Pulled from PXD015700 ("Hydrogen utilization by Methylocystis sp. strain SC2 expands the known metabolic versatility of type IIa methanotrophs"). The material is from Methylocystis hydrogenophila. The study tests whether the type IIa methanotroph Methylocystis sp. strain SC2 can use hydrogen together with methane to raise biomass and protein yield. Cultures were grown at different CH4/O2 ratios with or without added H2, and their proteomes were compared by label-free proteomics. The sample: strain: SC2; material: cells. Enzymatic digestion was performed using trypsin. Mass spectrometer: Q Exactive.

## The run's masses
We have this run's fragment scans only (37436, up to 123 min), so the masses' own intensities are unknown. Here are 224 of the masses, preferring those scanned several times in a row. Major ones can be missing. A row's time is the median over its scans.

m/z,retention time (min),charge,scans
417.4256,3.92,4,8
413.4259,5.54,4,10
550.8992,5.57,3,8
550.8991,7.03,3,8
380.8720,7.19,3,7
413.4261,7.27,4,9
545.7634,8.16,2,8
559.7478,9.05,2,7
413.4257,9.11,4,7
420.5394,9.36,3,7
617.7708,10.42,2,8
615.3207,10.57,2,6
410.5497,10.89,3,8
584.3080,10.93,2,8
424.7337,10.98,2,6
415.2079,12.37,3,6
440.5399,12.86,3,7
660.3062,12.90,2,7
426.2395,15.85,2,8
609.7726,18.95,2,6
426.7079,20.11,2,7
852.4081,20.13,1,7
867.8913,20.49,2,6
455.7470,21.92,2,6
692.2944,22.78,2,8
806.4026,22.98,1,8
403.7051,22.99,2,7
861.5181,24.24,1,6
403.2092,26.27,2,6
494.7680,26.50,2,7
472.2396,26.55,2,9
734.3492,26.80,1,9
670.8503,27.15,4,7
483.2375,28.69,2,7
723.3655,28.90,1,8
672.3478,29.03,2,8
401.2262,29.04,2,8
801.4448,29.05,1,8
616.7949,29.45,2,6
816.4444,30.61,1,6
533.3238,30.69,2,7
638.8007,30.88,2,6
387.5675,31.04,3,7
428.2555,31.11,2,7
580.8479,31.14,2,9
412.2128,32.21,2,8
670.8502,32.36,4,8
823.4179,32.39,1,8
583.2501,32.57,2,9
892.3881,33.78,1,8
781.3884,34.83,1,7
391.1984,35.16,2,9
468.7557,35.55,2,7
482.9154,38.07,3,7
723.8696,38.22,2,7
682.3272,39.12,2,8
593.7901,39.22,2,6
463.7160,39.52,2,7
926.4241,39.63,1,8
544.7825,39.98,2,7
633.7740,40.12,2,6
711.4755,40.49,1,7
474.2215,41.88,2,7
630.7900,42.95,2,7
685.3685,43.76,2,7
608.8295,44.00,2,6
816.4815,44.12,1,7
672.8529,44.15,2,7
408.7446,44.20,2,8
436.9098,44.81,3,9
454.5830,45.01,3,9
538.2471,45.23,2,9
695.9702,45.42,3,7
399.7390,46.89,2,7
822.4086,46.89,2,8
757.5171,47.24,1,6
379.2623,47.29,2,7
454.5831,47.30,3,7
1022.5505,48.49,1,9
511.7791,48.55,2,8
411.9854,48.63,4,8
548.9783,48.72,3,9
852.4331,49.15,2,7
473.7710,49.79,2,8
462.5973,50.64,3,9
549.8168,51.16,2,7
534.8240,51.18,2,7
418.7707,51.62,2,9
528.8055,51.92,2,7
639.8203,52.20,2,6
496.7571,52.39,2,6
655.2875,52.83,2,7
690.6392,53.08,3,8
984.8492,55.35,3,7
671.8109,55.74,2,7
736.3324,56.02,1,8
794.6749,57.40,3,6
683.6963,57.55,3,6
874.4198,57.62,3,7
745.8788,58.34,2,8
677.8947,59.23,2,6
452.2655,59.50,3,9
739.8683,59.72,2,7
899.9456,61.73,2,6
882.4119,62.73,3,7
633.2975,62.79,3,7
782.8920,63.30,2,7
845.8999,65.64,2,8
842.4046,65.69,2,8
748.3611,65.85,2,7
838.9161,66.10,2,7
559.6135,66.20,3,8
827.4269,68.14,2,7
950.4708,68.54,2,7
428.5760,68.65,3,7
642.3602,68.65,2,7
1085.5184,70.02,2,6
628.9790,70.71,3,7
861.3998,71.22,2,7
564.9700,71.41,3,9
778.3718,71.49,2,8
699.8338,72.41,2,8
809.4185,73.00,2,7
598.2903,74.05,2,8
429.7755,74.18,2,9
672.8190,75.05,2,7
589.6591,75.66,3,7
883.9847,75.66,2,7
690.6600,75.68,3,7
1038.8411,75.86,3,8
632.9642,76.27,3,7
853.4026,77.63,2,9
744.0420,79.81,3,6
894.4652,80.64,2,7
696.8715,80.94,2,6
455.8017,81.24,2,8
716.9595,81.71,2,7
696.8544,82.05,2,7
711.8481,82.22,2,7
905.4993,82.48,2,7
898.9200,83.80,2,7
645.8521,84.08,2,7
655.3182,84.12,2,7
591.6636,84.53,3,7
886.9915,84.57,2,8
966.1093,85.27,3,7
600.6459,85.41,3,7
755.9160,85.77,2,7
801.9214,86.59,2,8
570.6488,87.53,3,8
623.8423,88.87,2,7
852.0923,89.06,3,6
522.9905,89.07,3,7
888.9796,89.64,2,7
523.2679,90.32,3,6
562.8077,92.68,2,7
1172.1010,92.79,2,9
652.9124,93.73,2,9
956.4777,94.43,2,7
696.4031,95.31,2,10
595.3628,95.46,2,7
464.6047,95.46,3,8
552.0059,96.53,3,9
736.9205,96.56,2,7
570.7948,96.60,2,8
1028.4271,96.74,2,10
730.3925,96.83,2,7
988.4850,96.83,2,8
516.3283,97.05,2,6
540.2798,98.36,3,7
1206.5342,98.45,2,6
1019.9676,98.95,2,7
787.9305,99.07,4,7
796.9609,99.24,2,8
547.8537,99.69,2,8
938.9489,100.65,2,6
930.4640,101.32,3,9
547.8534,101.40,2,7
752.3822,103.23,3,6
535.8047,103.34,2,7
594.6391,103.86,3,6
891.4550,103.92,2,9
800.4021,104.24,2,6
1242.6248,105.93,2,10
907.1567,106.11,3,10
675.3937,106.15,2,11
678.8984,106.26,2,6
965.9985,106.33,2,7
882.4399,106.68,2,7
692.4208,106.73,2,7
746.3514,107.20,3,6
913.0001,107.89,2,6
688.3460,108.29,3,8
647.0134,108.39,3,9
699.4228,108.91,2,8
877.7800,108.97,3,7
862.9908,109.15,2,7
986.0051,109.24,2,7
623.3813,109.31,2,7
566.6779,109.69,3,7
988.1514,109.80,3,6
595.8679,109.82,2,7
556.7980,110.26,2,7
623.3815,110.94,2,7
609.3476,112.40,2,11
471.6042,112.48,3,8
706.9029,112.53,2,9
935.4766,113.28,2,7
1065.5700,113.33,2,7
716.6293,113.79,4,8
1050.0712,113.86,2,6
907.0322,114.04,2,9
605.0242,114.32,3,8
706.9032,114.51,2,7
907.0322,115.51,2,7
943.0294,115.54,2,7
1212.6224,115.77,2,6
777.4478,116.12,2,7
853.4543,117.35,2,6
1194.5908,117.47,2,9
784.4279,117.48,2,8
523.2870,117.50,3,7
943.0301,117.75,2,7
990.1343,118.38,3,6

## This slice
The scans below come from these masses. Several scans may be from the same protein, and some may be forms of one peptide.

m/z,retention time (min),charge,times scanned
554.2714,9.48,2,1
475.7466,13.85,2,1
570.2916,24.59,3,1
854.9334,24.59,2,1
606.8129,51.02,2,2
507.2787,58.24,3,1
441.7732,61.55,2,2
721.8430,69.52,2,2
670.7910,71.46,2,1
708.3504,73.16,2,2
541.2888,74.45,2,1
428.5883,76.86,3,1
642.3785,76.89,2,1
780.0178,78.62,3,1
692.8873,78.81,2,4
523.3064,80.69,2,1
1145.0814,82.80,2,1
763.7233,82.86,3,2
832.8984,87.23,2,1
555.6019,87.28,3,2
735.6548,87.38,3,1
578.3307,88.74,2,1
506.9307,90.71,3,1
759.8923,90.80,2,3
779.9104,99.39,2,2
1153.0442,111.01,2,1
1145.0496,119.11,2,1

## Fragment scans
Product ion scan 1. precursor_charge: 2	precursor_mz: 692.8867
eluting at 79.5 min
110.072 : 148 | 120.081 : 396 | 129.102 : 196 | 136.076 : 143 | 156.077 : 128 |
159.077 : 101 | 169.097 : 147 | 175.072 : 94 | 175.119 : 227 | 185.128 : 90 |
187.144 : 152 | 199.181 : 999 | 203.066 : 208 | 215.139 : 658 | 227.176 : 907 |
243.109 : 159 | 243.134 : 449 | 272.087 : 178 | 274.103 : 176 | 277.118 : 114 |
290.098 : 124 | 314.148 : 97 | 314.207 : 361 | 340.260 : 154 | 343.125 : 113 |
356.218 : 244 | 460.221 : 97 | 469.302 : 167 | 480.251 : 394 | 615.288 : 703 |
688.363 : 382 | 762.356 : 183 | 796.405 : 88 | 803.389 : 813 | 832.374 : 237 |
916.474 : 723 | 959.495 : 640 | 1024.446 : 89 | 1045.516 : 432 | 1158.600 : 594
Putative IDs:
1. LILELDGEVVER - almost certain
From: NADH-quinone oxidoreductase subunit D (nuoD, A0A3G8M0D9, Methylocystis rosea)
Marked peaks:
175.119: y1 +R
688.363: y6
803.389: y7 +D
916.474: y8 +L
1045.516: y9 +E
1158.600: y10 +L
227.176: b2 +LI
340.260: b3 +L
469.302: b4 +E
199.181: a2
215.139: internal LE-CO
243.134: internal LE
356.218: internal ILE

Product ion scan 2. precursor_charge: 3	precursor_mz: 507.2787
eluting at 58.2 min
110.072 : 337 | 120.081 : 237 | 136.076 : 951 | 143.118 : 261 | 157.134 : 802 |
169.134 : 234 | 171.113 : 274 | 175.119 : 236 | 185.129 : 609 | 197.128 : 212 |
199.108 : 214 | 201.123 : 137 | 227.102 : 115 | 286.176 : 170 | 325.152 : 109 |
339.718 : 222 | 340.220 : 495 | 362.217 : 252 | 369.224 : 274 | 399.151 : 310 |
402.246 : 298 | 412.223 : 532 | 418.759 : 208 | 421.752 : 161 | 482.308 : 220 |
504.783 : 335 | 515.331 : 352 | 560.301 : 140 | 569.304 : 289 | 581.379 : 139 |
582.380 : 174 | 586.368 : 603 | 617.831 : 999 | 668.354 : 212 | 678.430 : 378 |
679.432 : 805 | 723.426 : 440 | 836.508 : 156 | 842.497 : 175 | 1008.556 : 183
Putative IDs:
1. ALTPEGDIHALGVAR - almost certain
From: Phosphorylase (EHO51_00725, A0A3G8M0G1, Methylocystis rosea)
Marked peaks:
175.119: y1 +R
402.246: y4 +GVA
515.331: y5 +L
586.368: y6 +A
723.426: y7 +H
362.217: y7++
836.508: y8 +I
418.759: y8++
1008.556: y10 +GD
504.783: y10++
617.831: y12++ +PE
412.223: y12+++
668.354: y13++ +T
185.129: b2 +AL
286.176: b3 +T
560.301: y11-H2O++
157.134: a2
199.108: internal TP
227.102: internal PE
399.151: internal PEGD
110.072: Imm-H
Another precursor seems to contribute: AVYPVLPPR (2+, m/z 506.30): b2 171.113, y3 369.224, y4 482.308, y5 581.379, y6 678.430

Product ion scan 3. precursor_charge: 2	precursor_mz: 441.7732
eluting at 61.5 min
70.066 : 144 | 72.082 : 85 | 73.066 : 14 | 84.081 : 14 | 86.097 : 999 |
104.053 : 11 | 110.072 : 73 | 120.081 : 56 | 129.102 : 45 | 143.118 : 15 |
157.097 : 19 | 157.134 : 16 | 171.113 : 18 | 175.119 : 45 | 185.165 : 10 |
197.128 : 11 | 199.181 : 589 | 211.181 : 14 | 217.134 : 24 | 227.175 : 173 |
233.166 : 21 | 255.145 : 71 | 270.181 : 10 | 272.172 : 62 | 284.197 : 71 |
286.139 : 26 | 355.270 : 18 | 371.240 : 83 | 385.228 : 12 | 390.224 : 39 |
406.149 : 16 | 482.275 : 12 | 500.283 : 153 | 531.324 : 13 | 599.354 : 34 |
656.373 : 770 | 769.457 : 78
Putative IDs:
1. LLGVEVPR - almost certain
From: NADH-quinone oxidoreductase subunit D (nuoD, A0A3G8M0D9, Methylocystis rosea)
Marked peaks:
175.119: y1 +R
272.172: y2 +P
371.240: y3 +V
500.283: y4 +E
599.354: y5 +V
656.373: y6 +G
769.457: y7 +L
385.228: y7++
227.175: b2 +LL
284.197: b3 +G
255.145: y2-NH3
482.275: y4-H2O
199.181: a2
129.102: internal GV-CO
143.118: internal LG-CO
157.097: internal GV
171.113: internal LG
197.128: internal VP
270.181: internal LGV
286.139: internal GVE
70.066: Imm-P
72.082: Imm-V
86.097: Imm-L/I

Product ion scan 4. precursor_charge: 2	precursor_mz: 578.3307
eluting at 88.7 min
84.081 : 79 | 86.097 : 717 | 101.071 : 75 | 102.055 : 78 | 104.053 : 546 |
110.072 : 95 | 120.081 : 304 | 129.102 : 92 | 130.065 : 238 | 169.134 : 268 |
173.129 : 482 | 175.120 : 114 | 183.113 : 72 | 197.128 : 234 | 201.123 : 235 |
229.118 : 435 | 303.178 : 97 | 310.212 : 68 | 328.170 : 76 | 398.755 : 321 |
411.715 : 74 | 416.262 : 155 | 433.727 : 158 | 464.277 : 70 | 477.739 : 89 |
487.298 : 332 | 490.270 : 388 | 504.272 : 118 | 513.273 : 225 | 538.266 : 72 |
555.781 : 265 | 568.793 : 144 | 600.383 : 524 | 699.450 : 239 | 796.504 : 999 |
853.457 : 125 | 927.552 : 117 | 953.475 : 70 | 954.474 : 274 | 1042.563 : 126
Putative IDs:
1. LDMPVLAIAGR - almost certain
From: Alpha/beta hydrolase (F7D13_06630, A0ABX6EG19, Methylocystis rosea)
Marked peaks:
175.120: y1 +R
303.178: y3 +AG
416.262: y4 +I
487.298: y5 +A
600.383: y6 +L
699.450: y7 +V
796.504: y8 +P
398.755: y8++
927.552: y9 +M
464.277: y9++
1042.563: y10 +D
229.118: b2 +LD
513.273: y10-NH3++
538.266: b5-H2O
201.123: a2
169.134: internal PV-CO
197.128: internal PV
310.212: internal PVL
328.170: internal MPV
86.097: Imm-L/I
104.053: Imm-M

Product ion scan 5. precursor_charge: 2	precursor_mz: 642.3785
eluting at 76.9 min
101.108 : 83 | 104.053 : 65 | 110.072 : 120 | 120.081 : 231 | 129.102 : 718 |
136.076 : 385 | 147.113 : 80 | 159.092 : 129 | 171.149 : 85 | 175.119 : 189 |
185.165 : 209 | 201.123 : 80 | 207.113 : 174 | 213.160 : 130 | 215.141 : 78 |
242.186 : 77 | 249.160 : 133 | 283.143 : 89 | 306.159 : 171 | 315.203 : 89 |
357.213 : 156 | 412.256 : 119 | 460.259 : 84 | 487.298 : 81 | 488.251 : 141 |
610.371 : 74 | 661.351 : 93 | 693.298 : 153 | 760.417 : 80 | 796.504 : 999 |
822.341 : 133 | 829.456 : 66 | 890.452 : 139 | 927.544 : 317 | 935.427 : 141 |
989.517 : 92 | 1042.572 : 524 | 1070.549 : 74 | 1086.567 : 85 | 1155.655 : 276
Relative to scan 4, the neutral mass is about 128.10 Da heavier. The peaks in common include that scan's y1, y5, y8, y9 and y10. Shifted by that mass: scan 4's b2 to 357.213 (b3 here).
Putative IDs:
1. KLDMPVLAIAGR - almost certain
From: Alpha/beta hydrolase (F7D13_06630, A0ABX6EG19, Methylocystis rosea)
Marked peaks:
175.119: y1 +R
487.298: y5
796.504: y8 +PVL
927.544: y9 +M
1042.572: y10 +D
1155.655: y11 +L
242.186: b2 +KL
357.213: b3 +D
488.251: b4 +M
101.108: a1
460.259: a4
185.165: internal VL-CO
213.160: internal VL
104.053: Imm-M

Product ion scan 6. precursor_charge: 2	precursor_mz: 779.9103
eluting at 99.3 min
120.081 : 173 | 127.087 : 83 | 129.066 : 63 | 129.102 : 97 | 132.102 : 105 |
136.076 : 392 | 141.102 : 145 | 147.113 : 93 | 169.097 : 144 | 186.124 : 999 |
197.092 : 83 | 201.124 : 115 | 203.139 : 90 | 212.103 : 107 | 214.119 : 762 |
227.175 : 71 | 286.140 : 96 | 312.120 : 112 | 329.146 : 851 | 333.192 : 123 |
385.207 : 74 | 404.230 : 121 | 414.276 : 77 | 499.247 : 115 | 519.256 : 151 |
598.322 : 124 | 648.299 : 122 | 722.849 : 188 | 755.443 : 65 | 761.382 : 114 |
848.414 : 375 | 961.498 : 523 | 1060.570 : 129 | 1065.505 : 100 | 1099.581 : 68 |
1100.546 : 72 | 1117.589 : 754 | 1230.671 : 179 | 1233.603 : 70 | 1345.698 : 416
Putative IDs:
1. NVDIGVISLEDAWK - almost certain
From: NADH-quinone oxidoreductase subunit D (nuoD, A0A3G8M0D9, Methylocystis rosea)
Marked peaks:
147.113: y1 +K
333.192: y2 +W
404.230: y3 +A
519.256: y4 +D
648.299: y5 +E
761.382: y6 +L
848.414: y7 +S
961.498: y8 +I
1060.570: y9 +V
1117.589: y10 +G
1230.671: y11 +I
1345.698: y12 +D
214.119: b2 +NV
329.146: b3 +D
499.247: b5 +IG
598.322: b6 +V
129.102: y1-H2O
1099.581: y10-H2O
197.092: b2-NH3
312.120: b3-NH3
186.124: a2
201.124: internal IS
286.140: internal DIG
385.207: internal VDIG

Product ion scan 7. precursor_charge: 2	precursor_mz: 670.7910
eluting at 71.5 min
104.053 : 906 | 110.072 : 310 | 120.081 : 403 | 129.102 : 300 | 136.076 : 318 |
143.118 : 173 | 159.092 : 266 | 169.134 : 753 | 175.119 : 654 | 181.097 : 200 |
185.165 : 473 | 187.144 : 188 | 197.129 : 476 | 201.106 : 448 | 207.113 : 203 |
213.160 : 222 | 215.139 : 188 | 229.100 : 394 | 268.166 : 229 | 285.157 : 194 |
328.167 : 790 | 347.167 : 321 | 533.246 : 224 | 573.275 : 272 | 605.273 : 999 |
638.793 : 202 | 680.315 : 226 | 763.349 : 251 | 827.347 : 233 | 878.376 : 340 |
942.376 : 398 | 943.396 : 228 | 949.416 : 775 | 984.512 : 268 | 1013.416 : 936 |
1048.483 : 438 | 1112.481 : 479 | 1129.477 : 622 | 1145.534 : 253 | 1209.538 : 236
Putative IDs:
1. MPVADM(+15.99)FWGDR - almost certain
From: VOC family protein (F7D13_05310, A0ABX6EHR6, Methylocystis rosea)
Marked peaks:
175.119: y1 +R
347.167: y3 +GD
533.246: y4 +W
680.315: y5 +F
827.347: y6 +M(+15.99)
942.376: y7 +D
1013.416: y8 +A
1112.481: y9 +V
1209.538: y10 +P
605.273: y10++
229.100: b2 +MP
328.167: b3 +V
763.349: y6-CH4SO
878.376: y7-CH4SO
949.416: y8-CH4SO
1048.483: y9-CH4SO
1145.534: y10-CH4SO
573.275: y10-CH4SO++
201.106: a2
638.793: precursor-CH4SO++
169.134: internal PV-CO
197.129: internal PV
268.166: internal PVA
104.053: Imm-M
120.081: Imm-F
159.092: Imm-W

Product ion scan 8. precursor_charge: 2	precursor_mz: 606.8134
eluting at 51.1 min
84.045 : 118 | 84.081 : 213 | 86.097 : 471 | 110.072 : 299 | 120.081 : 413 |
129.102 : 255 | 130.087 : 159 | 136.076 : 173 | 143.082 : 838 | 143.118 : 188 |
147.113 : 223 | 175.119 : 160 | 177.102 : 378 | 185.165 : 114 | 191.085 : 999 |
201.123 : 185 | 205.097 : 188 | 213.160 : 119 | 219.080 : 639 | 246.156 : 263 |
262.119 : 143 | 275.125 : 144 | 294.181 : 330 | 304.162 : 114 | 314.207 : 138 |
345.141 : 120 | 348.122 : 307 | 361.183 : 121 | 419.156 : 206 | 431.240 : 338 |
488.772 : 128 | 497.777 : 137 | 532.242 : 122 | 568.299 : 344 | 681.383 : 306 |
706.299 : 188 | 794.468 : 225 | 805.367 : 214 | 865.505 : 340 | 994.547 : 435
Putative IDs:
1. SMEALIHHFK - almost certain
From: NADH-quinone oxidoreductase subunit D (nuoD, A0A3G8M0D9, Methylocystis rosea)
Marked peaks:
147.113: y1 +K
294.181: y2 +F
431.240: y3 +H
568.299: y4 +H
681.383: y5 +I
794.468: y6 +L
865.505: y7 +A
994.547: y8 +E
497.777: y8++
219.080: b2 +SM
348.122: b3 +E
419.156: b4 +A
532.242: b5 +L
129.102: y1-H2O
130.087: y1-NH3
488.772: y8-H2O++
191.085: a2
275.125: internal HH
84.045: Imm-E-H2O
84.081: Imm-K-NH3
86.097: Imm-L/I
110.072: Imm-H
120.081: Imm-F

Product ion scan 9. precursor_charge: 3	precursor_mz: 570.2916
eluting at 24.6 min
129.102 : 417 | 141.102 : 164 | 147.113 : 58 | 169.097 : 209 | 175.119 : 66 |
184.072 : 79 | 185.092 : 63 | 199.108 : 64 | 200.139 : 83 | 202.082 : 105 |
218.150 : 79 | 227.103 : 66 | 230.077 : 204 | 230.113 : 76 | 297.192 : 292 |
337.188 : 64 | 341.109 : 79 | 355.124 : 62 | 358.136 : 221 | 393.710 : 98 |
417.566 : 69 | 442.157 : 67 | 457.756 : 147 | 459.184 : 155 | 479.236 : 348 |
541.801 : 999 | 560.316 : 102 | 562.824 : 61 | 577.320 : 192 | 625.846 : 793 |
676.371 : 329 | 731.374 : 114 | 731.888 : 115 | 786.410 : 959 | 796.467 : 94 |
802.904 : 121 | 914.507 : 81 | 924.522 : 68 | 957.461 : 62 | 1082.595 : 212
Putative IDs:
1. NDQTPAPAKPESQGLR - almost certain
From: NADH-quinone oxidoreductase subunit D (nuoD, A0A3G8M0D9, Methylocystis rosea)
Marked peaks:
175.119: y1 +R
560.316: y5
786.410: y7 +PE
393.710: y7++
914.507: y8 +K
457.756: y8++
1082.595: y10 +PA
541.801: y10++
577.320: y11++ +A
625.846: y12++ +P
676.371: y13++ +T
230.077: b2 +ND
358.136: b3 +Q
459.184: b4 +T
731.888: y14-NH3++
341.109: b3-NH3
442.157: b4-NH3
202.082: a2
141.102: internal PA-CO
169.097: internal PA
199.108: internal TP
200.139: internal AK
227.103: internal PE
230.113: internal QT
297.192: internal PAK
337.188: internal PAPA

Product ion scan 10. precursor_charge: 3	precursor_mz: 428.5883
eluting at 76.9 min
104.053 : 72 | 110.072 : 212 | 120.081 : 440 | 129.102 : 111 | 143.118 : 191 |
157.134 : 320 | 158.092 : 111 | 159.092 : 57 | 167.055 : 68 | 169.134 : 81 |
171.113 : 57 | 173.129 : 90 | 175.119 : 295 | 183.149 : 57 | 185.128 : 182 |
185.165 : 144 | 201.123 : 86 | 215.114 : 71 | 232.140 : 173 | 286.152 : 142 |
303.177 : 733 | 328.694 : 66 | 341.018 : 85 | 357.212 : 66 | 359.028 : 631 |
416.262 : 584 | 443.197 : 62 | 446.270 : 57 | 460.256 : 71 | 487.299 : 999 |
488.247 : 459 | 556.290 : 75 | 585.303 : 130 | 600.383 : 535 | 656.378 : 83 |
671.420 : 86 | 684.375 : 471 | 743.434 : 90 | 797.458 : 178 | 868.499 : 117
The same neutral mass as scan 5, in a different charge state and at about the same time. Recurring here: that scan's b3, y1 and y5.
Putative IDs:
1. KLDMPVLAIAGR - almost certain
From: Alpha/beta hydrolase (F7D13_06630, A0ABX6EG19, Methylocystis rosea)
Marked peaks:
175.119: y1 +R
232.140: y2 +G
303.177: y3 +A
416.262: y4 +I
487.299: y5 +A
600.383: y6 +L
357.212: b3 +KLD
585.303: b5 +MP
684.375: b6 +V
797.458: b7 +L
868.499: b8 +A
158.092: y1-NH3
215.114: y2-NH3
286.152: y3-NH3
656.378: a6
157.134: internal LA-CO
185.128: internal LA
443.197: internal DMPV
104.053: Imm-M

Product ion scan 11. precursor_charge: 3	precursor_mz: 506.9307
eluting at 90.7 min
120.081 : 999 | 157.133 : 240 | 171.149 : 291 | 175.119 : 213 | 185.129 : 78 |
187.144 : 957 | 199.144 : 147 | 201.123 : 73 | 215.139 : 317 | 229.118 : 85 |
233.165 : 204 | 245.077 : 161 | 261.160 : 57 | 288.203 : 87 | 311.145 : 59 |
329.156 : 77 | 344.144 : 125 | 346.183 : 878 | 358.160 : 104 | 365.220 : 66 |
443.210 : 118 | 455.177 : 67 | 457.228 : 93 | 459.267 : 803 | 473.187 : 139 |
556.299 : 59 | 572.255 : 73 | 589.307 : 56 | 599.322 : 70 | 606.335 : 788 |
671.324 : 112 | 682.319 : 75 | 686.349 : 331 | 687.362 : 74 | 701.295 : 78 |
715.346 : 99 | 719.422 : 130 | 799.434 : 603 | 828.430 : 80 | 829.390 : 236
Putative IDs:
1. VVEDLDELFIGNR - almost certain
From: NADH-quinone oxidoreductase subunit D (nuoD, A0A3G8M0D9, Methylocystis rosea)
Marked peaks:
175.119: y1 +R
346.183: y3 +GN
459.267: y4 +I
606.335: y5 +F
719.422: y6 +L
199.144: b2 +VV
443.210: b4 +ED
556.299: b5 +L
671.324: b6 +D
329.156: y3-NH3
589.307: y5-NH3
171.149: a2
201.123: internal VE-CO
229.118: internal VE
233.165: internal LF-CO
245.077: internal ED
261.160: internal LF
344.144: internal VED
358.160: internal EDL
457.228: internal VEDL
473.187: internal EDLD
120.081: Imm-F

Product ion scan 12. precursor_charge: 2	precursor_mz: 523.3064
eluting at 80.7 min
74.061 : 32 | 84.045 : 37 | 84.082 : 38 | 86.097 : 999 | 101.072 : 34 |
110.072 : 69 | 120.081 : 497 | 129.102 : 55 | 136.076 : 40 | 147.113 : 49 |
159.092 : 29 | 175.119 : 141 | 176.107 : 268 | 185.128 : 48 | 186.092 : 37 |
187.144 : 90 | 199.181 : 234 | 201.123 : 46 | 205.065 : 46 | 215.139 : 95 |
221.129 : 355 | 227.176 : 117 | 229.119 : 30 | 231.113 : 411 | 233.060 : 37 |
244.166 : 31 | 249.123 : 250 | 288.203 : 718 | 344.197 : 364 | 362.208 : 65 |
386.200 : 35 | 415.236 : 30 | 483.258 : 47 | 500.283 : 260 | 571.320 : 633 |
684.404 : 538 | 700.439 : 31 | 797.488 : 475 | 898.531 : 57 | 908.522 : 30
Putative IDs:
1. FTLIAPDLR - almost certain
From: Alpha/beta hydrolase (F7D13_06630, A0ABX6EG19, Methylocystis rosea)
Marked peaks:
175.119: y1 +R
288.203: y2 +L
500.283: y4 +PD
571.320: y5 +A
684.404: y6 +I
797.488: y7 +L
898.531: y8 +T
249.123: b2 +FT
362.208: b3 +L
386.200: y3-NH3
483.258: y4-NH3
231.113: b2-H2O
344.197: b3-H2O
221.129: a2
185.128: internal IA
187.144: internal TL-CO
199.181: internal LI-CO
201.123: internal DL-CO
215.139: internal TL
227.176: internal LI
229.119: internal DL
74.061: Imm-T
86.097: Imm-L/I
120.081: Imm-F

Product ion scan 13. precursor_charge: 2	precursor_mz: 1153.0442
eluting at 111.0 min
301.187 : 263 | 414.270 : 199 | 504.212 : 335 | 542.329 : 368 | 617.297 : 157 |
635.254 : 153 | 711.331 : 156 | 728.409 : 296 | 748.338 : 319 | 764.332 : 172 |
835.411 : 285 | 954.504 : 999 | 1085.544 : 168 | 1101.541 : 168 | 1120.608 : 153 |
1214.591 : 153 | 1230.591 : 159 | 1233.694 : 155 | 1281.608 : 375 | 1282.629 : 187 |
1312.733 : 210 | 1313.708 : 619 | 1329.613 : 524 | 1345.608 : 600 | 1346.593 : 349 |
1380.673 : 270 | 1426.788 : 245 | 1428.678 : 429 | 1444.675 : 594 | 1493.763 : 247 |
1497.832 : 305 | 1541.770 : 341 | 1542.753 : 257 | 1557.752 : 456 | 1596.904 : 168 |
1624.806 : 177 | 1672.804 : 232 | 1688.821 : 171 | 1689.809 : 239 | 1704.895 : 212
Putative IDs: no confident match

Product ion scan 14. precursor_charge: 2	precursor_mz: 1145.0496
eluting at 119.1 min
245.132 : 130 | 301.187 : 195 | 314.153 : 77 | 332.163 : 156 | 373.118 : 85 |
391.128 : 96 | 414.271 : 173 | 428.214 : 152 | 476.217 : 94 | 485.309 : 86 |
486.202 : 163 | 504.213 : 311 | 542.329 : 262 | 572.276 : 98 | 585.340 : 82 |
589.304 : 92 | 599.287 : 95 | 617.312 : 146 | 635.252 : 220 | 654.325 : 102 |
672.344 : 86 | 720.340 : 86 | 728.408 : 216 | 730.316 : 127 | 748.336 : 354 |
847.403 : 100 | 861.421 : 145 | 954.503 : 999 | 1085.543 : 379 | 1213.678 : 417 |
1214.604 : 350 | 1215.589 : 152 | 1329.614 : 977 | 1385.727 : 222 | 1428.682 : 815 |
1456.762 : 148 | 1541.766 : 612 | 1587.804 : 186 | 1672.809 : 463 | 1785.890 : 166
Putative IDs: no confident match

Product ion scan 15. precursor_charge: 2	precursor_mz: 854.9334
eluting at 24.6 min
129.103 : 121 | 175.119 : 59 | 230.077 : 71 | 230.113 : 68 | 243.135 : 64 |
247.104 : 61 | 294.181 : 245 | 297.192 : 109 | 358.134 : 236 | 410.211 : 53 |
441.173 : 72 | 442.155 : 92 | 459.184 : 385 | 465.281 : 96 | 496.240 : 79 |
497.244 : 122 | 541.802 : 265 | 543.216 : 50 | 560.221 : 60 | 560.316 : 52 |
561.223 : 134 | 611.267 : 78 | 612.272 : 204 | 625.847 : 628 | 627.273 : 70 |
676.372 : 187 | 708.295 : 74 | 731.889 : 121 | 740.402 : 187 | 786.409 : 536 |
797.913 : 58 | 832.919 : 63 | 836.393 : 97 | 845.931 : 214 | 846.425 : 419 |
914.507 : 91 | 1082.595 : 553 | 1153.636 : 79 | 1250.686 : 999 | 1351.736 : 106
The same neutral mass as scan 9, at another charge and at about the same time. Shared peaks include that scan's y1, y5, y7, y8, y10, y10++, y12++ and y13++.
Putative IDs:
1. NDQTPAPAKPESQGLR - almost certain
From: NADH-quinone oxidoreductase subunit D (nuoD, A0A3G8M0D9, Methylocystis rosea)
Marked peaks:
175.119: y1 +R
560.316: y5
786.409: y7 +PE
914.507: y8 +K
1082.595: y10 +PA
541.802: y10++
1153.636: y11 +A
1250.686: y12 +P
625.847: y12++
1351.736: y13 +T
676.372: y13++
740.402: y14++ +Q
797.913: y15++ +D
230.077: b2 +ND
358.134: b3 +Q
459.184: b4 +T
627.273: b6 +PA
731.889: y14-NH3++
441.173: b4-H2O
442.155: b4-NH3
845.931: precursor-H2O++
846.425: precursor-NH3++
230.113: internal QT
297.192: internal PAK
465.281: internal PAPAK

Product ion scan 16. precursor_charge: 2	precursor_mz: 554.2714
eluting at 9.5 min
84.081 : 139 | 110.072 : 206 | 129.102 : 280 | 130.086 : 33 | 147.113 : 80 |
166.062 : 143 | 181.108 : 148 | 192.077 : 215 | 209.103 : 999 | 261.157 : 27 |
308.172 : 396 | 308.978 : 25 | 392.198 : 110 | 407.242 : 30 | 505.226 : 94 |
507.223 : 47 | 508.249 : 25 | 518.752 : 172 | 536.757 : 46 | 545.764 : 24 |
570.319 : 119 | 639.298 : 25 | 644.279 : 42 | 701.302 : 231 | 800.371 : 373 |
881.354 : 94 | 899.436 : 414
Putative IDs:
1. AHVVGHDMGGK - almost certain
From: Alpha/beta hydrolase (F7D13_06630, A0ABX6EG19, Methylocystis rosea)
Marked peaks:
147.113: y1 +K
261.157: y3 +GG
392.198: y4 +M
507.223: y5 +D
644.279: y6 +H
701.302: y7 +G
800.371: y8 +V
899.436: y9 +V
518.752: y10++ +H
209.103: b2 +AH
308.172: b3 +V
407.242: b4 +V
129.102: y1-H2O
130.086: y1-NH3
181.108: a2
545.764: precursor-NH3++
84.081: Imm-K-NH3
110.072: Imm-H

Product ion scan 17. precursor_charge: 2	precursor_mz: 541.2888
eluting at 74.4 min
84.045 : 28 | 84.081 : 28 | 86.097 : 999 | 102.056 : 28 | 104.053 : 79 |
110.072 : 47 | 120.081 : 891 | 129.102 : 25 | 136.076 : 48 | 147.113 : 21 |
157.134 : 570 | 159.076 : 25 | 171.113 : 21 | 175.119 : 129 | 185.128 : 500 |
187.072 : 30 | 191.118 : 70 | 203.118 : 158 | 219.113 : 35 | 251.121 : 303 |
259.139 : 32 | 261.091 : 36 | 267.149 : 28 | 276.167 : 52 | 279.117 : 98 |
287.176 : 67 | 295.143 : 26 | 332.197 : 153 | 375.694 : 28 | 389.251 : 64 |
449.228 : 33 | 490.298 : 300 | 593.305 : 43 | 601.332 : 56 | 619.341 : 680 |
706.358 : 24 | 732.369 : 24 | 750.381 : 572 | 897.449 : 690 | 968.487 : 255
Putative IDs:
1. LAFMETLTR - almost certain
From: Exodeoxyribonuclease III (xth, A0A3G8M999, Methylocystis rosea)
Marked peaks:
175.119: y1 +R
276.167: y2 +T
389.251: y3 +L
490.298: y4 +T
619.341: y5 +E
750.381: y6 +M
375.694: y6++
897.449: y7 +F
449.228: y7++
968.487: y8 +A
185.128: b2 +LA
332.197: b3 +F
259.139: y2-NH3
601.332: y5-H2O
732.369: y6-H2O
157.134: a2
191.118: internal AF-CO
219.113: internal AF
251.121: internal FM-CO
261.091: internal ME
279.117: internal FM
84.045: Imm-E-H2O
86.097: Imm-L/I
102.056: Imm-E
104.053: Imm-M
120.081: Imm-F

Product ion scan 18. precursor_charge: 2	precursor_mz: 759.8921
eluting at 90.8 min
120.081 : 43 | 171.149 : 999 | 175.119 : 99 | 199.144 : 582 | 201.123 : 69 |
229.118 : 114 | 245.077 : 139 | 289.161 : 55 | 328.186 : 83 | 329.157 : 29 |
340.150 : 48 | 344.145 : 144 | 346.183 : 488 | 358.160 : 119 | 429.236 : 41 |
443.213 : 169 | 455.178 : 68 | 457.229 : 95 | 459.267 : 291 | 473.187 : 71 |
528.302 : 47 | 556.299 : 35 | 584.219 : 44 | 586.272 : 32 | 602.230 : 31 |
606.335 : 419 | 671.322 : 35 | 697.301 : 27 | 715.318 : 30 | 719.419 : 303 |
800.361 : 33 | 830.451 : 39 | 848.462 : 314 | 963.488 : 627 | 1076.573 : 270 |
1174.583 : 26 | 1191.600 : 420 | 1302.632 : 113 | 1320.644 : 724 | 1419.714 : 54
Same neutral mass as scan 11, at another charge and at about the same time. Shared peaks include scan 11's b4, b5, b6, y1, y3, y4, y5 and y6.
Putative IDs:
1. VVEDLDELFIGNR - almost certain
From: NADH-quinone oxidoreductase subunit D (nuoD, A0A3G8M0D9, Methylocystis rosea)
Marked peaks:
175.119: y1 +R
289.161: y2 +N
346.183: y3 +G
459.267: y4 +I
606.335: y5 +F
719.419: y6 +L
848.462: y7 +E
963.488: y8 +D
1076.573: y9 +L
1191.600: y10 +D
1320.644: y11 +E
1419.714: y12 +V
199.144: b2 +VV
328.186: b3 +E
443.213: b4 +D
556.299: b5 +L
671.322: b6 +D
800.361: b7 +E
329.157: y3-NH3
830.451: y7-H2O
1174.583: y10-NH3
1302.632: y11-H2O
171.149: a2
528.302: a5
201.123: internal VE-CO
229.118: internal VE
245.077: internal ED
340.150: internal EDL-H2O
344.145: internal VED
358.160: internal EDL
457.229: internal VEDL
473.187: internal EDLD
120.081: Imm-F

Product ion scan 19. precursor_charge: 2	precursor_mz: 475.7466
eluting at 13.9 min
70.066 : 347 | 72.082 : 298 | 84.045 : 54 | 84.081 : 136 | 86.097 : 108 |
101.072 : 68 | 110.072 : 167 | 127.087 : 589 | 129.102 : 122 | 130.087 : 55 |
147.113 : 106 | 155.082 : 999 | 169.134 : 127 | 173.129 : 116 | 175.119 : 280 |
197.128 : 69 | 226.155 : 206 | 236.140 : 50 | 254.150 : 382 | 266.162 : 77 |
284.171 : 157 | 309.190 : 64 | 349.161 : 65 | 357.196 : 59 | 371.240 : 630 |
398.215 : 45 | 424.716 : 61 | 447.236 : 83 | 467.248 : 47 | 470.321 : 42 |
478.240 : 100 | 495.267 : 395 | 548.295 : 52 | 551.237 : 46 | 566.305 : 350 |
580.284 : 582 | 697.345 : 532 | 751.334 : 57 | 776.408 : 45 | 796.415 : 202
Putative IDs:
1. GPVMAPNHK - almost certain
From: NADH-quinone oxidoreductase subunit D (nuoD, A0A3G8M0D9, Methylocystis rosea)
Marked peaks:
147.113: y1 +K
284.171: y2 +H
398.215: y3 +N
495.267: y4 +P
566.305: y5 +A
697.345: y6 +M
796.415: y7 +V
447.236: y8++ +P
155.082: b2 +GP
254.150: b3 +V
129.102: y1-H2O
130.087: y1-NH3
266.162: y2-H2O
478.240: y4-NH3
236.140: b3-H2O
127.087: a2
226.155: a3
169.134: internal PV-CO
197.128: internal PV
349.161: internal PNH
70.066: Imm-P
72.082: Imm-V
84.081: Imm-K-NH3
110.072: Imm-H

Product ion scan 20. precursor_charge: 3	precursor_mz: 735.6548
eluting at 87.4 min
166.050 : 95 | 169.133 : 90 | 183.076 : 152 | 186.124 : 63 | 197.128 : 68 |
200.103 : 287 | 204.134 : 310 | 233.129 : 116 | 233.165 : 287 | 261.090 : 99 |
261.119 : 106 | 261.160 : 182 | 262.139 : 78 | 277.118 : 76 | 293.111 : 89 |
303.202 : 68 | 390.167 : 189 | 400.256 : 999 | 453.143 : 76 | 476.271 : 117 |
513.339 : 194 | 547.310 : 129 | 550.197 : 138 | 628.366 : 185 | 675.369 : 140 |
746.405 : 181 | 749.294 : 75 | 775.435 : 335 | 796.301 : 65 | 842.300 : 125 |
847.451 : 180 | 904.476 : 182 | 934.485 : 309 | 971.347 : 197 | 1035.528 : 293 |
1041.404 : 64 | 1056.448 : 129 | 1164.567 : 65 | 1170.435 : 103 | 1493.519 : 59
Putative IDs:
1. AQPYEC(+57.02)YEEMEFDIPVGK - almost certain
From: NADH-quinone oxidoreductase subunit D (nuoD, A0A3G8M0D9, Methylocystis rosea)
Marked peaks:
204.134: y2 +GK
303.202: y3 +V
400.256: y4 +P
513.339: y5 +I
628.366: y6 +D
775.435: y7 +F
904.476: y8 +E
1035.528: y9 +M
1164.567: y10 +E
200.103: b2 +AQ
749.294: b6
1041.404: b8 +YE
1170.435: b9 +E
186.124: y2-H2O
183.076: b2-NH3
169.133: internal PV-CO
197.128: internal PV
261.090: internal EM
277.118: internal EF
293.111: internal YE
390.167: internal PYE
453.143: internal YEC(+57.02)
550.197: internal PYEC(+57.02)
842.300: internal PYEC(+57.02)YE
Another precursor seems to contribute: IFFETDSTDLTSTAQATLDK (3+, m/z 735.36): b2 261.160, y2 262.139, y4 476.271, y5 547.310, y6 675.369, y7 746.405, y8 847.451, y9 934.485, b9 1056.448

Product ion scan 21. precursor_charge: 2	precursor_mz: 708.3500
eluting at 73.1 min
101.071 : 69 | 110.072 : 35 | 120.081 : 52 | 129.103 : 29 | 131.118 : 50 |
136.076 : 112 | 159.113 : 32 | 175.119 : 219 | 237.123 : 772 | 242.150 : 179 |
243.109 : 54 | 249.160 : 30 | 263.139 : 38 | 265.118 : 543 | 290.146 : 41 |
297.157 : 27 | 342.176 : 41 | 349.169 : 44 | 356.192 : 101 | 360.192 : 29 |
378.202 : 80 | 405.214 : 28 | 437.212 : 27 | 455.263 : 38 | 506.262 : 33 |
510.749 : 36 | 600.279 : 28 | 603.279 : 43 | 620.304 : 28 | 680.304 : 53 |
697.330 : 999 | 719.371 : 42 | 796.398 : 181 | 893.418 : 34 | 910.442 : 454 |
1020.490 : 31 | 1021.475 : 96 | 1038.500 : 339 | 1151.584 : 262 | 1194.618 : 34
Putative IDs:
1. TYLQNVPYFDR - almost certain
From: NADH-quinone oxidoreductase subunit D (nuoD, A0A3G8M0D9, Methylocystis rosea)
Marked peaks:
175.119: y1 +R
290.146: y2 +D
437.212: y3 +F
600.279: y4 +Y
697.330: y5 +P
349.169: y5++
796.398: y6 +V
910.442: y7 +N
1038.500: y8 +Q
1151.584: y9 +L
265.118: b2 +TY
378.202: b3 +L
506.262: b4 +Q
620.304: b5 +N
719.371: b6 +V
680.304: y5-NH3
893.418: y7-NH3
1020.490: y8-H2O
1021.475: y8-NH3
510.749: y8-H2O++
360.192: b3-H2O
603.279: b5-NH3
237.123: a2
242.150: internal LQ
243.109: internal QN
342.176: internal QNV
356.192: internal LQN
405.214: internal YLQ
455.263: internal LQNV
101.071: Imm-Q
120.081: Imm-F
136.076: Imm-Y

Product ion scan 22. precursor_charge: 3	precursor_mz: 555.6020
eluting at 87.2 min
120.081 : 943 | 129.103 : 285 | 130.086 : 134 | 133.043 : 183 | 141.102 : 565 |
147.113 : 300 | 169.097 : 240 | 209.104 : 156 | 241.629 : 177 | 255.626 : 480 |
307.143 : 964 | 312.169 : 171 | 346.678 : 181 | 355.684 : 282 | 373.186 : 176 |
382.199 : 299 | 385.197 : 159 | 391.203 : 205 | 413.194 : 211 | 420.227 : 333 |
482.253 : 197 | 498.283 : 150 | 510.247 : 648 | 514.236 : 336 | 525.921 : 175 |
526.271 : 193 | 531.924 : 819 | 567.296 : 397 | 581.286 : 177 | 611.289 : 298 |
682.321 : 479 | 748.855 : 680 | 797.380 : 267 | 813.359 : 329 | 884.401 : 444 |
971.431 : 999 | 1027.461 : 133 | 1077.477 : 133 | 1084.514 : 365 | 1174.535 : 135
Putative IDs:
1. APGFAHLSAMDFLC(+57.02)K - almost certain
From: NADH-quinone oxidoreductase subunit D (nuoD, A0A3G8M0D9, Methylocystis rosea)
Marked peaks:
147.113: y1 +K
307.143: y2 +C(+57.02)
420.227: y3 +L
567.296: y4 +F
682.321: y5 +D
813.359: y6 +M
884.401: y7 +A
971.431: y8 +S
1084.514: y9 +L
611.289: y10++ +H
748.855: y13++ +GFA
797.380: y14++ +P
531.924: y14+++
169.097: b2 +AP
373.186: b4 +GF
581.286: b6 +AH
391.203: b8++ +LS
129.103: y1-H2O
130.086: y1-NH3
382.199: b8-H2O++
141.102: a2
209.104: internal AH
413.194: internal GFAH
510.247: internal PGFAH
120.081: Imm-F
133.043: Imm-C(cam)

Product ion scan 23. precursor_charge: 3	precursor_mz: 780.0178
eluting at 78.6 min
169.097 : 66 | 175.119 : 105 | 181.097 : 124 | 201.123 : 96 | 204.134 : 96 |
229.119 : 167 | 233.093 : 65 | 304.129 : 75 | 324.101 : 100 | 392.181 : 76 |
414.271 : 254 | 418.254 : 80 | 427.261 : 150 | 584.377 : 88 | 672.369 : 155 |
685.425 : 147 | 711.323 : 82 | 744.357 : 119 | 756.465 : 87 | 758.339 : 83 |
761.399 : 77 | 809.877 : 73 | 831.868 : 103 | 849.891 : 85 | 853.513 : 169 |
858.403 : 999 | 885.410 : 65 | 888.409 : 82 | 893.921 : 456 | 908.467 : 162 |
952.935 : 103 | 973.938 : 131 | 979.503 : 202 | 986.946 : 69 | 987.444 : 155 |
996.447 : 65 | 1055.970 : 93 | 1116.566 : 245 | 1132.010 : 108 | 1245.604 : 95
Putative IDs:
1. LDYC(+57.02)APMNQEHAFC(+57.02)LAIER - almost certain
From: NADH-quinone oxidoreductase subunit D (nuoD, A0A3G8M0D9, Methylocystis rosea)
Marked peaks:
175.119: y1 +R
761.399: y6
908.467: y7 +F
979.503: y8 +A
1116.566: y9 +H
1245.604: y10 +E
744.357: y12++ +NQ
809.877: y13++ +M
858.403: y14++ +P
893.921: y15++ +A
973.938: y16++ +C(+57.02)
229.119: b2 +LD
392.181: b3 +Y
849.891: y14-NH3++
885.410: y15-NH3++
201.123: a2
169.097: internal AP
324.101: internal YC(+57.02)

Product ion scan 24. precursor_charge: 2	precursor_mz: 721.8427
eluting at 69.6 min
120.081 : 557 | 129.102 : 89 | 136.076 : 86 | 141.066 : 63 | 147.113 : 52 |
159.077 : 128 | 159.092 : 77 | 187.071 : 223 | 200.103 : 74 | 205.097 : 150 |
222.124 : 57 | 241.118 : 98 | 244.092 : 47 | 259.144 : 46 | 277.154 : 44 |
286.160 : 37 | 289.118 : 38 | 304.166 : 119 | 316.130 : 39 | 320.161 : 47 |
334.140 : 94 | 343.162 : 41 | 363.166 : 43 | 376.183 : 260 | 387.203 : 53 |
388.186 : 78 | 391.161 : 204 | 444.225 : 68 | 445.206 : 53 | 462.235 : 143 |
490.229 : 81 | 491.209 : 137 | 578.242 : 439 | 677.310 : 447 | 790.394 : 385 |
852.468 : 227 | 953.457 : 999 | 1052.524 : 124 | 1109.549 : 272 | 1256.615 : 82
Putative IDs:
1. GEFGVYLVSDGGDK - almost certain
From: NADH-quinone oxidoreductase subunit D (nuoD, A0A3G8M0D9, Methylocystis rosea)
Marked peaks:
147.113: y1 +K
376.183: y4 +GGD
491.209: y5 +D
578.242: y6 +S
677.310: y7 +V
790.394: y8 +L
953.457: y9 +Y
1052.524: y10 +V
1109.549: y11 +G
1256.615: y12 +F
187.071: b2 +GE
334.140: b3 +F
391.161: b4 +G
490.229: b5 +V
129.102: y1-H2O
316.130: b3-H2O
159.077: a2
363.166: a4
462.235: a5
205.097: internal FG
277.154: internal YL
304.166: internal FGV
320.161: internal GVY
120.081: Imm-F
136.076: Imm-Y

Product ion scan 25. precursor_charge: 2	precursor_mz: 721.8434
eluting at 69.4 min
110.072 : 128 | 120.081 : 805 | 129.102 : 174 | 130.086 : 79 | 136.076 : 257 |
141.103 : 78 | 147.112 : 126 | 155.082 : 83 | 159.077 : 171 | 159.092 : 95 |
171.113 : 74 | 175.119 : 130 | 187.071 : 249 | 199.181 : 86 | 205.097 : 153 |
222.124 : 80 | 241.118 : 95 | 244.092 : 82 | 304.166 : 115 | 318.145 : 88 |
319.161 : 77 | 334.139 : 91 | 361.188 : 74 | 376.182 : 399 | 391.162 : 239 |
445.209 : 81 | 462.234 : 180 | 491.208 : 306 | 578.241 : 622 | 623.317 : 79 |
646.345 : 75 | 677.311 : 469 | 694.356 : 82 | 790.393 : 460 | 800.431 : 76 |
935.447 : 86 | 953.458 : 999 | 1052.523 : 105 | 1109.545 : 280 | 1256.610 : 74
Same precursor as scan 24 and at about the same time. The peaks in common include scan 24's y5, y6, y7, y8, y9, y10, y11 and y12.
Putative IDs:
1. GEFGVYLVSDGGDK - almost certain
From: NADH-quinone oxidoreductase subunit D (nuoD, A0A3G8M0D9, Methylocystis rosea)
Marked peaks:
147.112: y1 +K
319.161: y3 +GD
376.182: y4 +G
491.208: y5 +D
578.241: y6 +S
677.311: y7 +V
790.393: y8 +L
953.458: y9 +Y
1052.523: y10 +V
1109.545: y11 +G
1256.610: y12 +F
187.071: b2 +GE
334.139: b3 +F
391.162: b4 +G
129.102: y1-H2O
130.086: y1-NH3
935.447: y9-H2O
159.077: a2
205.097: internal FG
304.166: internal FGV
120.081: Imm-F
136.076: Imm-Y

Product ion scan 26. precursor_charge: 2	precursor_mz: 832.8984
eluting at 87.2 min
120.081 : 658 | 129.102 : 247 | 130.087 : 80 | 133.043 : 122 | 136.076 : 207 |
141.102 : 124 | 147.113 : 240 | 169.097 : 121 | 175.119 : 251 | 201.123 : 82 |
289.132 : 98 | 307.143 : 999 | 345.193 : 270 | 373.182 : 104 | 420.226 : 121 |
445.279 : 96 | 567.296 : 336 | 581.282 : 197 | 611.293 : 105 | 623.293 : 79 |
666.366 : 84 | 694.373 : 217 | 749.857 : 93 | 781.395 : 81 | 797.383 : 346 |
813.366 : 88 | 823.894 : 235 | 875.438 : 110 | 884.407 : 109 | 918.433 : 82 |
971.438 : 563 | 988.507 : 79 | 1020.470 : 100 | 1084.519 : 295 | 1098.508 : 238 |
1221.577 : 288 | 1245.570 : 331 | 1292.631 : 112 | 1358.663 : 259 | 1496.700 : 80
The same neutral mass as scan 22, in a different charge state and at about the same time. The peaks in common include scan 22's y3, y4, y6, y7, y8, y9, y10++ and y14++.
Putative IDs:
1. APGFAHLSAMDFLC(+57.02)K - almost certain
From: NADH-quinone oxidoreductase subunit D (nuoD, A0A3G8M0D9, Methylocystis rosea)
Marked peaks:
147.113: y1 +K
307.143: y2 +C(+57.02)
420.226: y3 +L
567.296: y4 +F
813.366: y6 +MD
884.407: y7 +A
971.438: y8 +S
1084.519: y9 +L
1221.577: y10 +H
611.293: y10++
1292.631: y11 +A
1496.700: y13 +GF
797.383: y14++ +P
169.097: b2 +AP
373.182: b4 +GF
581.282: b6 +AH
694.373: b7 +L
781.395: b8 +S
1098.508: b11 +AMD
1245.570: b12 +F
623.293: b12++
1358.663: b13 +L
129.102: y1-H2O
130.087: y1-NH3
289.132: y2-H2O
141.102: a2
345.193: a4
823.894: precursor-H2O++
201.123: internal LS
120.081: Imm-F
133.043: Imm-C(cam)

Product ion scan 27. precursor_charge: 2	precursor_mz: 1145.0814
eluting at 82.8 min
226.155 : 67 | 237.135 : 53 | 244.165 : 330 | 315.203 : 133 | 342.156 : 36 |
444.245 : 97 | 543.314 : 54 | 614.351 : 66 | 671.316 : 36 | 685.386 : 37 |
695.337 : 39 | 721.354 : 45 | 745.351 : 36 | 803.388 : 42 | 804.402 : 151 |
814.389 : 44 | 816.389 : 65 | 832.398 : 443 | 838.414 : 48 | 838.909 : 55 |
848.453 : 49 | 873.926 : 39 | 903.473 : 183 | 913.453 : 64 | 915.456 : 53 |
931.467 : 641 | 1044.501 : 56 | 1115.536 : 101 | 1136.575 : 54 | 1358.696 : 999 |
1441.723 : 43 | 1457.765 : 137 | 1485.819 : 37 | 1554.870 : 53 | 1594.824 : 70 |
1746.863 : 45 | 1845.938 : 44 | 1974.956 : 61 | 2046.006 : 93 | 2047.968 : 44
Putative IDs:
1. LFTEGFHVPQGEVYAAVEAPK - almost certain
From: NADH-quinone oxidoreductase subunit D (nuoD, A0A3G8M0D9, Methylocystis rosea)
Marked peaks:
244.165: y2 +PK
315.203: y3 +A
444.245: y4 +E
543.314: y5 +V
614.351: y6 +A
685.386: y7 +A
848.453: y8 +Y
1358.696: y13
1457.765: y14 +V
1594.824: y15 +H
695.337: b6
832.398: b7 +H
931.467: b8 +V
1441.723: b13
721.354: b13++
838.414: b15++ +YA
1746.863: b16 +A
873.926: b16++
1845.938: b17 +V
1974.956: b18 +E
2046.006: b19 +A
226.155: y2-H2O
814.389: b7-H2O
913.453: b8-H2O
804.402: a7
903.473: a8
1136.575: precursor-NH3++
237.135: internal HV
342.156: internal GFH
838.909: b15++ iso1

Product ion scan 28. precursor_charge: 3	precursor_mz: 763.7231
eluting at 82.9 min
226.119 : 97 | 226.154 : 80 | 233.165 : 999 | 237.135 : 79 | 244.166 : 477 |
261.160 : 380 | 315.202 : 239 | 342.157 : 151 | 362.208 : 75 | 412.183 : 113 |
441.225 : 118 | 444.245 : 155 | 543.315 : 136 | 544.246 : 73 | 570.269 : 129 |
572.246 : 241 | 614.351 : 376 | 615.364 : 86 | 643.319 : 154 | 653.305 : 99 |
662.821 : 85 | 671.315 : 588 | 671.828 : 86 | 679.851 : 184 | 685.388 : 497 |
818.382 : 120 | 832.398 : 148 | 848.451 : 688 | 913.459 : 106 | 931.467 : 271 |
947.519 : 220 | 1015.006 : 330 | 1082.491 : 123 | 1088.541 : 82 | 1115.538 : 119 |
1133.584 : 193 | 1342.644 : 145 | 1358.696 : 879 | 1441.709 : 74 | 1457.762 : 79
The same neutral mass as scan 27, at another charge and at about the same time. The peaks in common include that scan's y3, y4, y5, y6, y7, y8, y13 and y14.
Putative IDs:
1. LFTEGFHVPQGEVYAAVEAPK - almost certain
From: NADH-quinone oxidoreductase subunit D (nuoD, A0A3G8M0D9, Methylocystis rosea)
Marked peaks:
244.166: y2 +PK
315.202: y3 +A
444.245: y4 +E
543.315: y5 +V
614.351: y6 +A
685.388: y7 +A
848.451: y8 +Y
947.519: y9 +V
1133.584: y11 +GE
1358.696: y13 +PQ
679.851: y13++
1457.762: y14 +V
643.319: y18+++
1015.006: y19++ +T
1088.541: y20++ +F
261.160: b2 +LF
362.208: b3 +T
832.398: b7
931.467: b8 +V
1342.644: b12
671.828: b12++
1441.709: b13 +V
226.154: y2-H2O
913.459: b8-H2O
662.821: b12-H2O++
233.165: a2
226.119: internal PQ
237.135: internal HV
342.157: internal GFH
412.183: internal PQGE
441.225: internal GFHV

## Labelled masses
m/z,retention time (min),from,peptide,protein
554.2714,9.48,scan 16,AHVVGHDMGGK,Alpha/beta hydrolase (A0ABX6EG19)
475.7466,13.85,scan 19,GPVMAPNHK,nuoD
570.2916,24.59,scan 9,NDQTPAPAKPESQGLR,nuoD
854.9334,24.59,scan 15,NDQTPAPAKPESQGLR,nuoD
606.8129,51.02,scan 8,SMEALIHHFK,nuoD
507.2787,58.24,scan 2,ALTPEGDIHALGVAR,Phosphorylase (A0A3G8M0G1)
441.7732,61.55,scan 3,LLGVEVPR,nuoD
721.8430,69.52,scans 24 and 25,GEFGVYLVSDGGDK,nuoD
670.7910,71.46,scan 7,MPVADM(+15.99)FWGDR,VOC family protein (A0ABX6EHR6)
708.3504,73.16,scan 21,TYLQNVPYFDR,nuoD
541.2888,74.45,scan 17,LAFMETLTR,xth
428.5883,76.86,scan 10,KLDMPVLAIAGR,Alpha/beta hydrolase (A0ABX6EG19)
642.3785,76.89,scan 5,KLDMPVLAIAGR,Alpha/beta hydrolase (A0ABX6EG19)
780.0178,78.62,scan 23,LDYC(+57.02)APMNQEHAFC(+57.02)LAIER,nuoD
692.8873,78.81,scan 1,LILELDGEVVER,nuoD
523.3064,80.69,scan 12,FTLIAPDLR,Alpha/beta hydrolase (A0ABX6EG19)
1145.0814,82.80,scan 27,LFTEGFHVPQGEVYAAVEAPK,nuoD
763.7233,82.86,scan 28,LFTEGFHVPQGEVYAAVEAPK,nuoD
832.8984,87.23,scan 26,APGFAHLSAMDFLC(+57.02)K,nuoD
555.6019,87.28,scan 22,APGFAHLSAMDFLC(+57.02)K,nuoD
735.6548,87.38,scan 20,AQPYEC(+57.02)YEEMEFDIPVGK,nuoD
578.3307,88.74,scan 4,LDMPVLAIAGR,Alpha/beta hydrolase (A0ABX6EG19)
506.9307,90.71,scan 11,VVEDLDELFIGNR,nuoD
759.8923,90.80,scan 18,VVEDLDELFIGNR,nuoD
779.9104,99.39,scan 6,NVDIGVISLEDAWK,nuoD
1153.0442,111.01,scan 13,unknown,-
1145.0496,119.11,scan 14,unknown,-

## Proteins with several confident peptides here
- Scans 1, 3, 6, 8, 9, 11, 15, 18, 19, 20, 21, 22, 23, 24, 25, 26, 27 and 28: 13 peptides of NADH-quinone oxidoreductase subunit D (nuoD, A0A3G8M0D9, Methylocystis rosea). These scans cover residues 2-17, 36-47, 67-104, 193-205, 211-224, 244-261, 297-305, 317-361 and 369-383 of its 406 residues.
- Scans 4, 5, 10, 12 and 16: 4 peptides of Alpha/beta hydrolase (F7D13_06630, A0ABX6EG19, Methylocystis rosea). These scans cover residues 96-104, 137-147 and 263-274 of its 322 residues.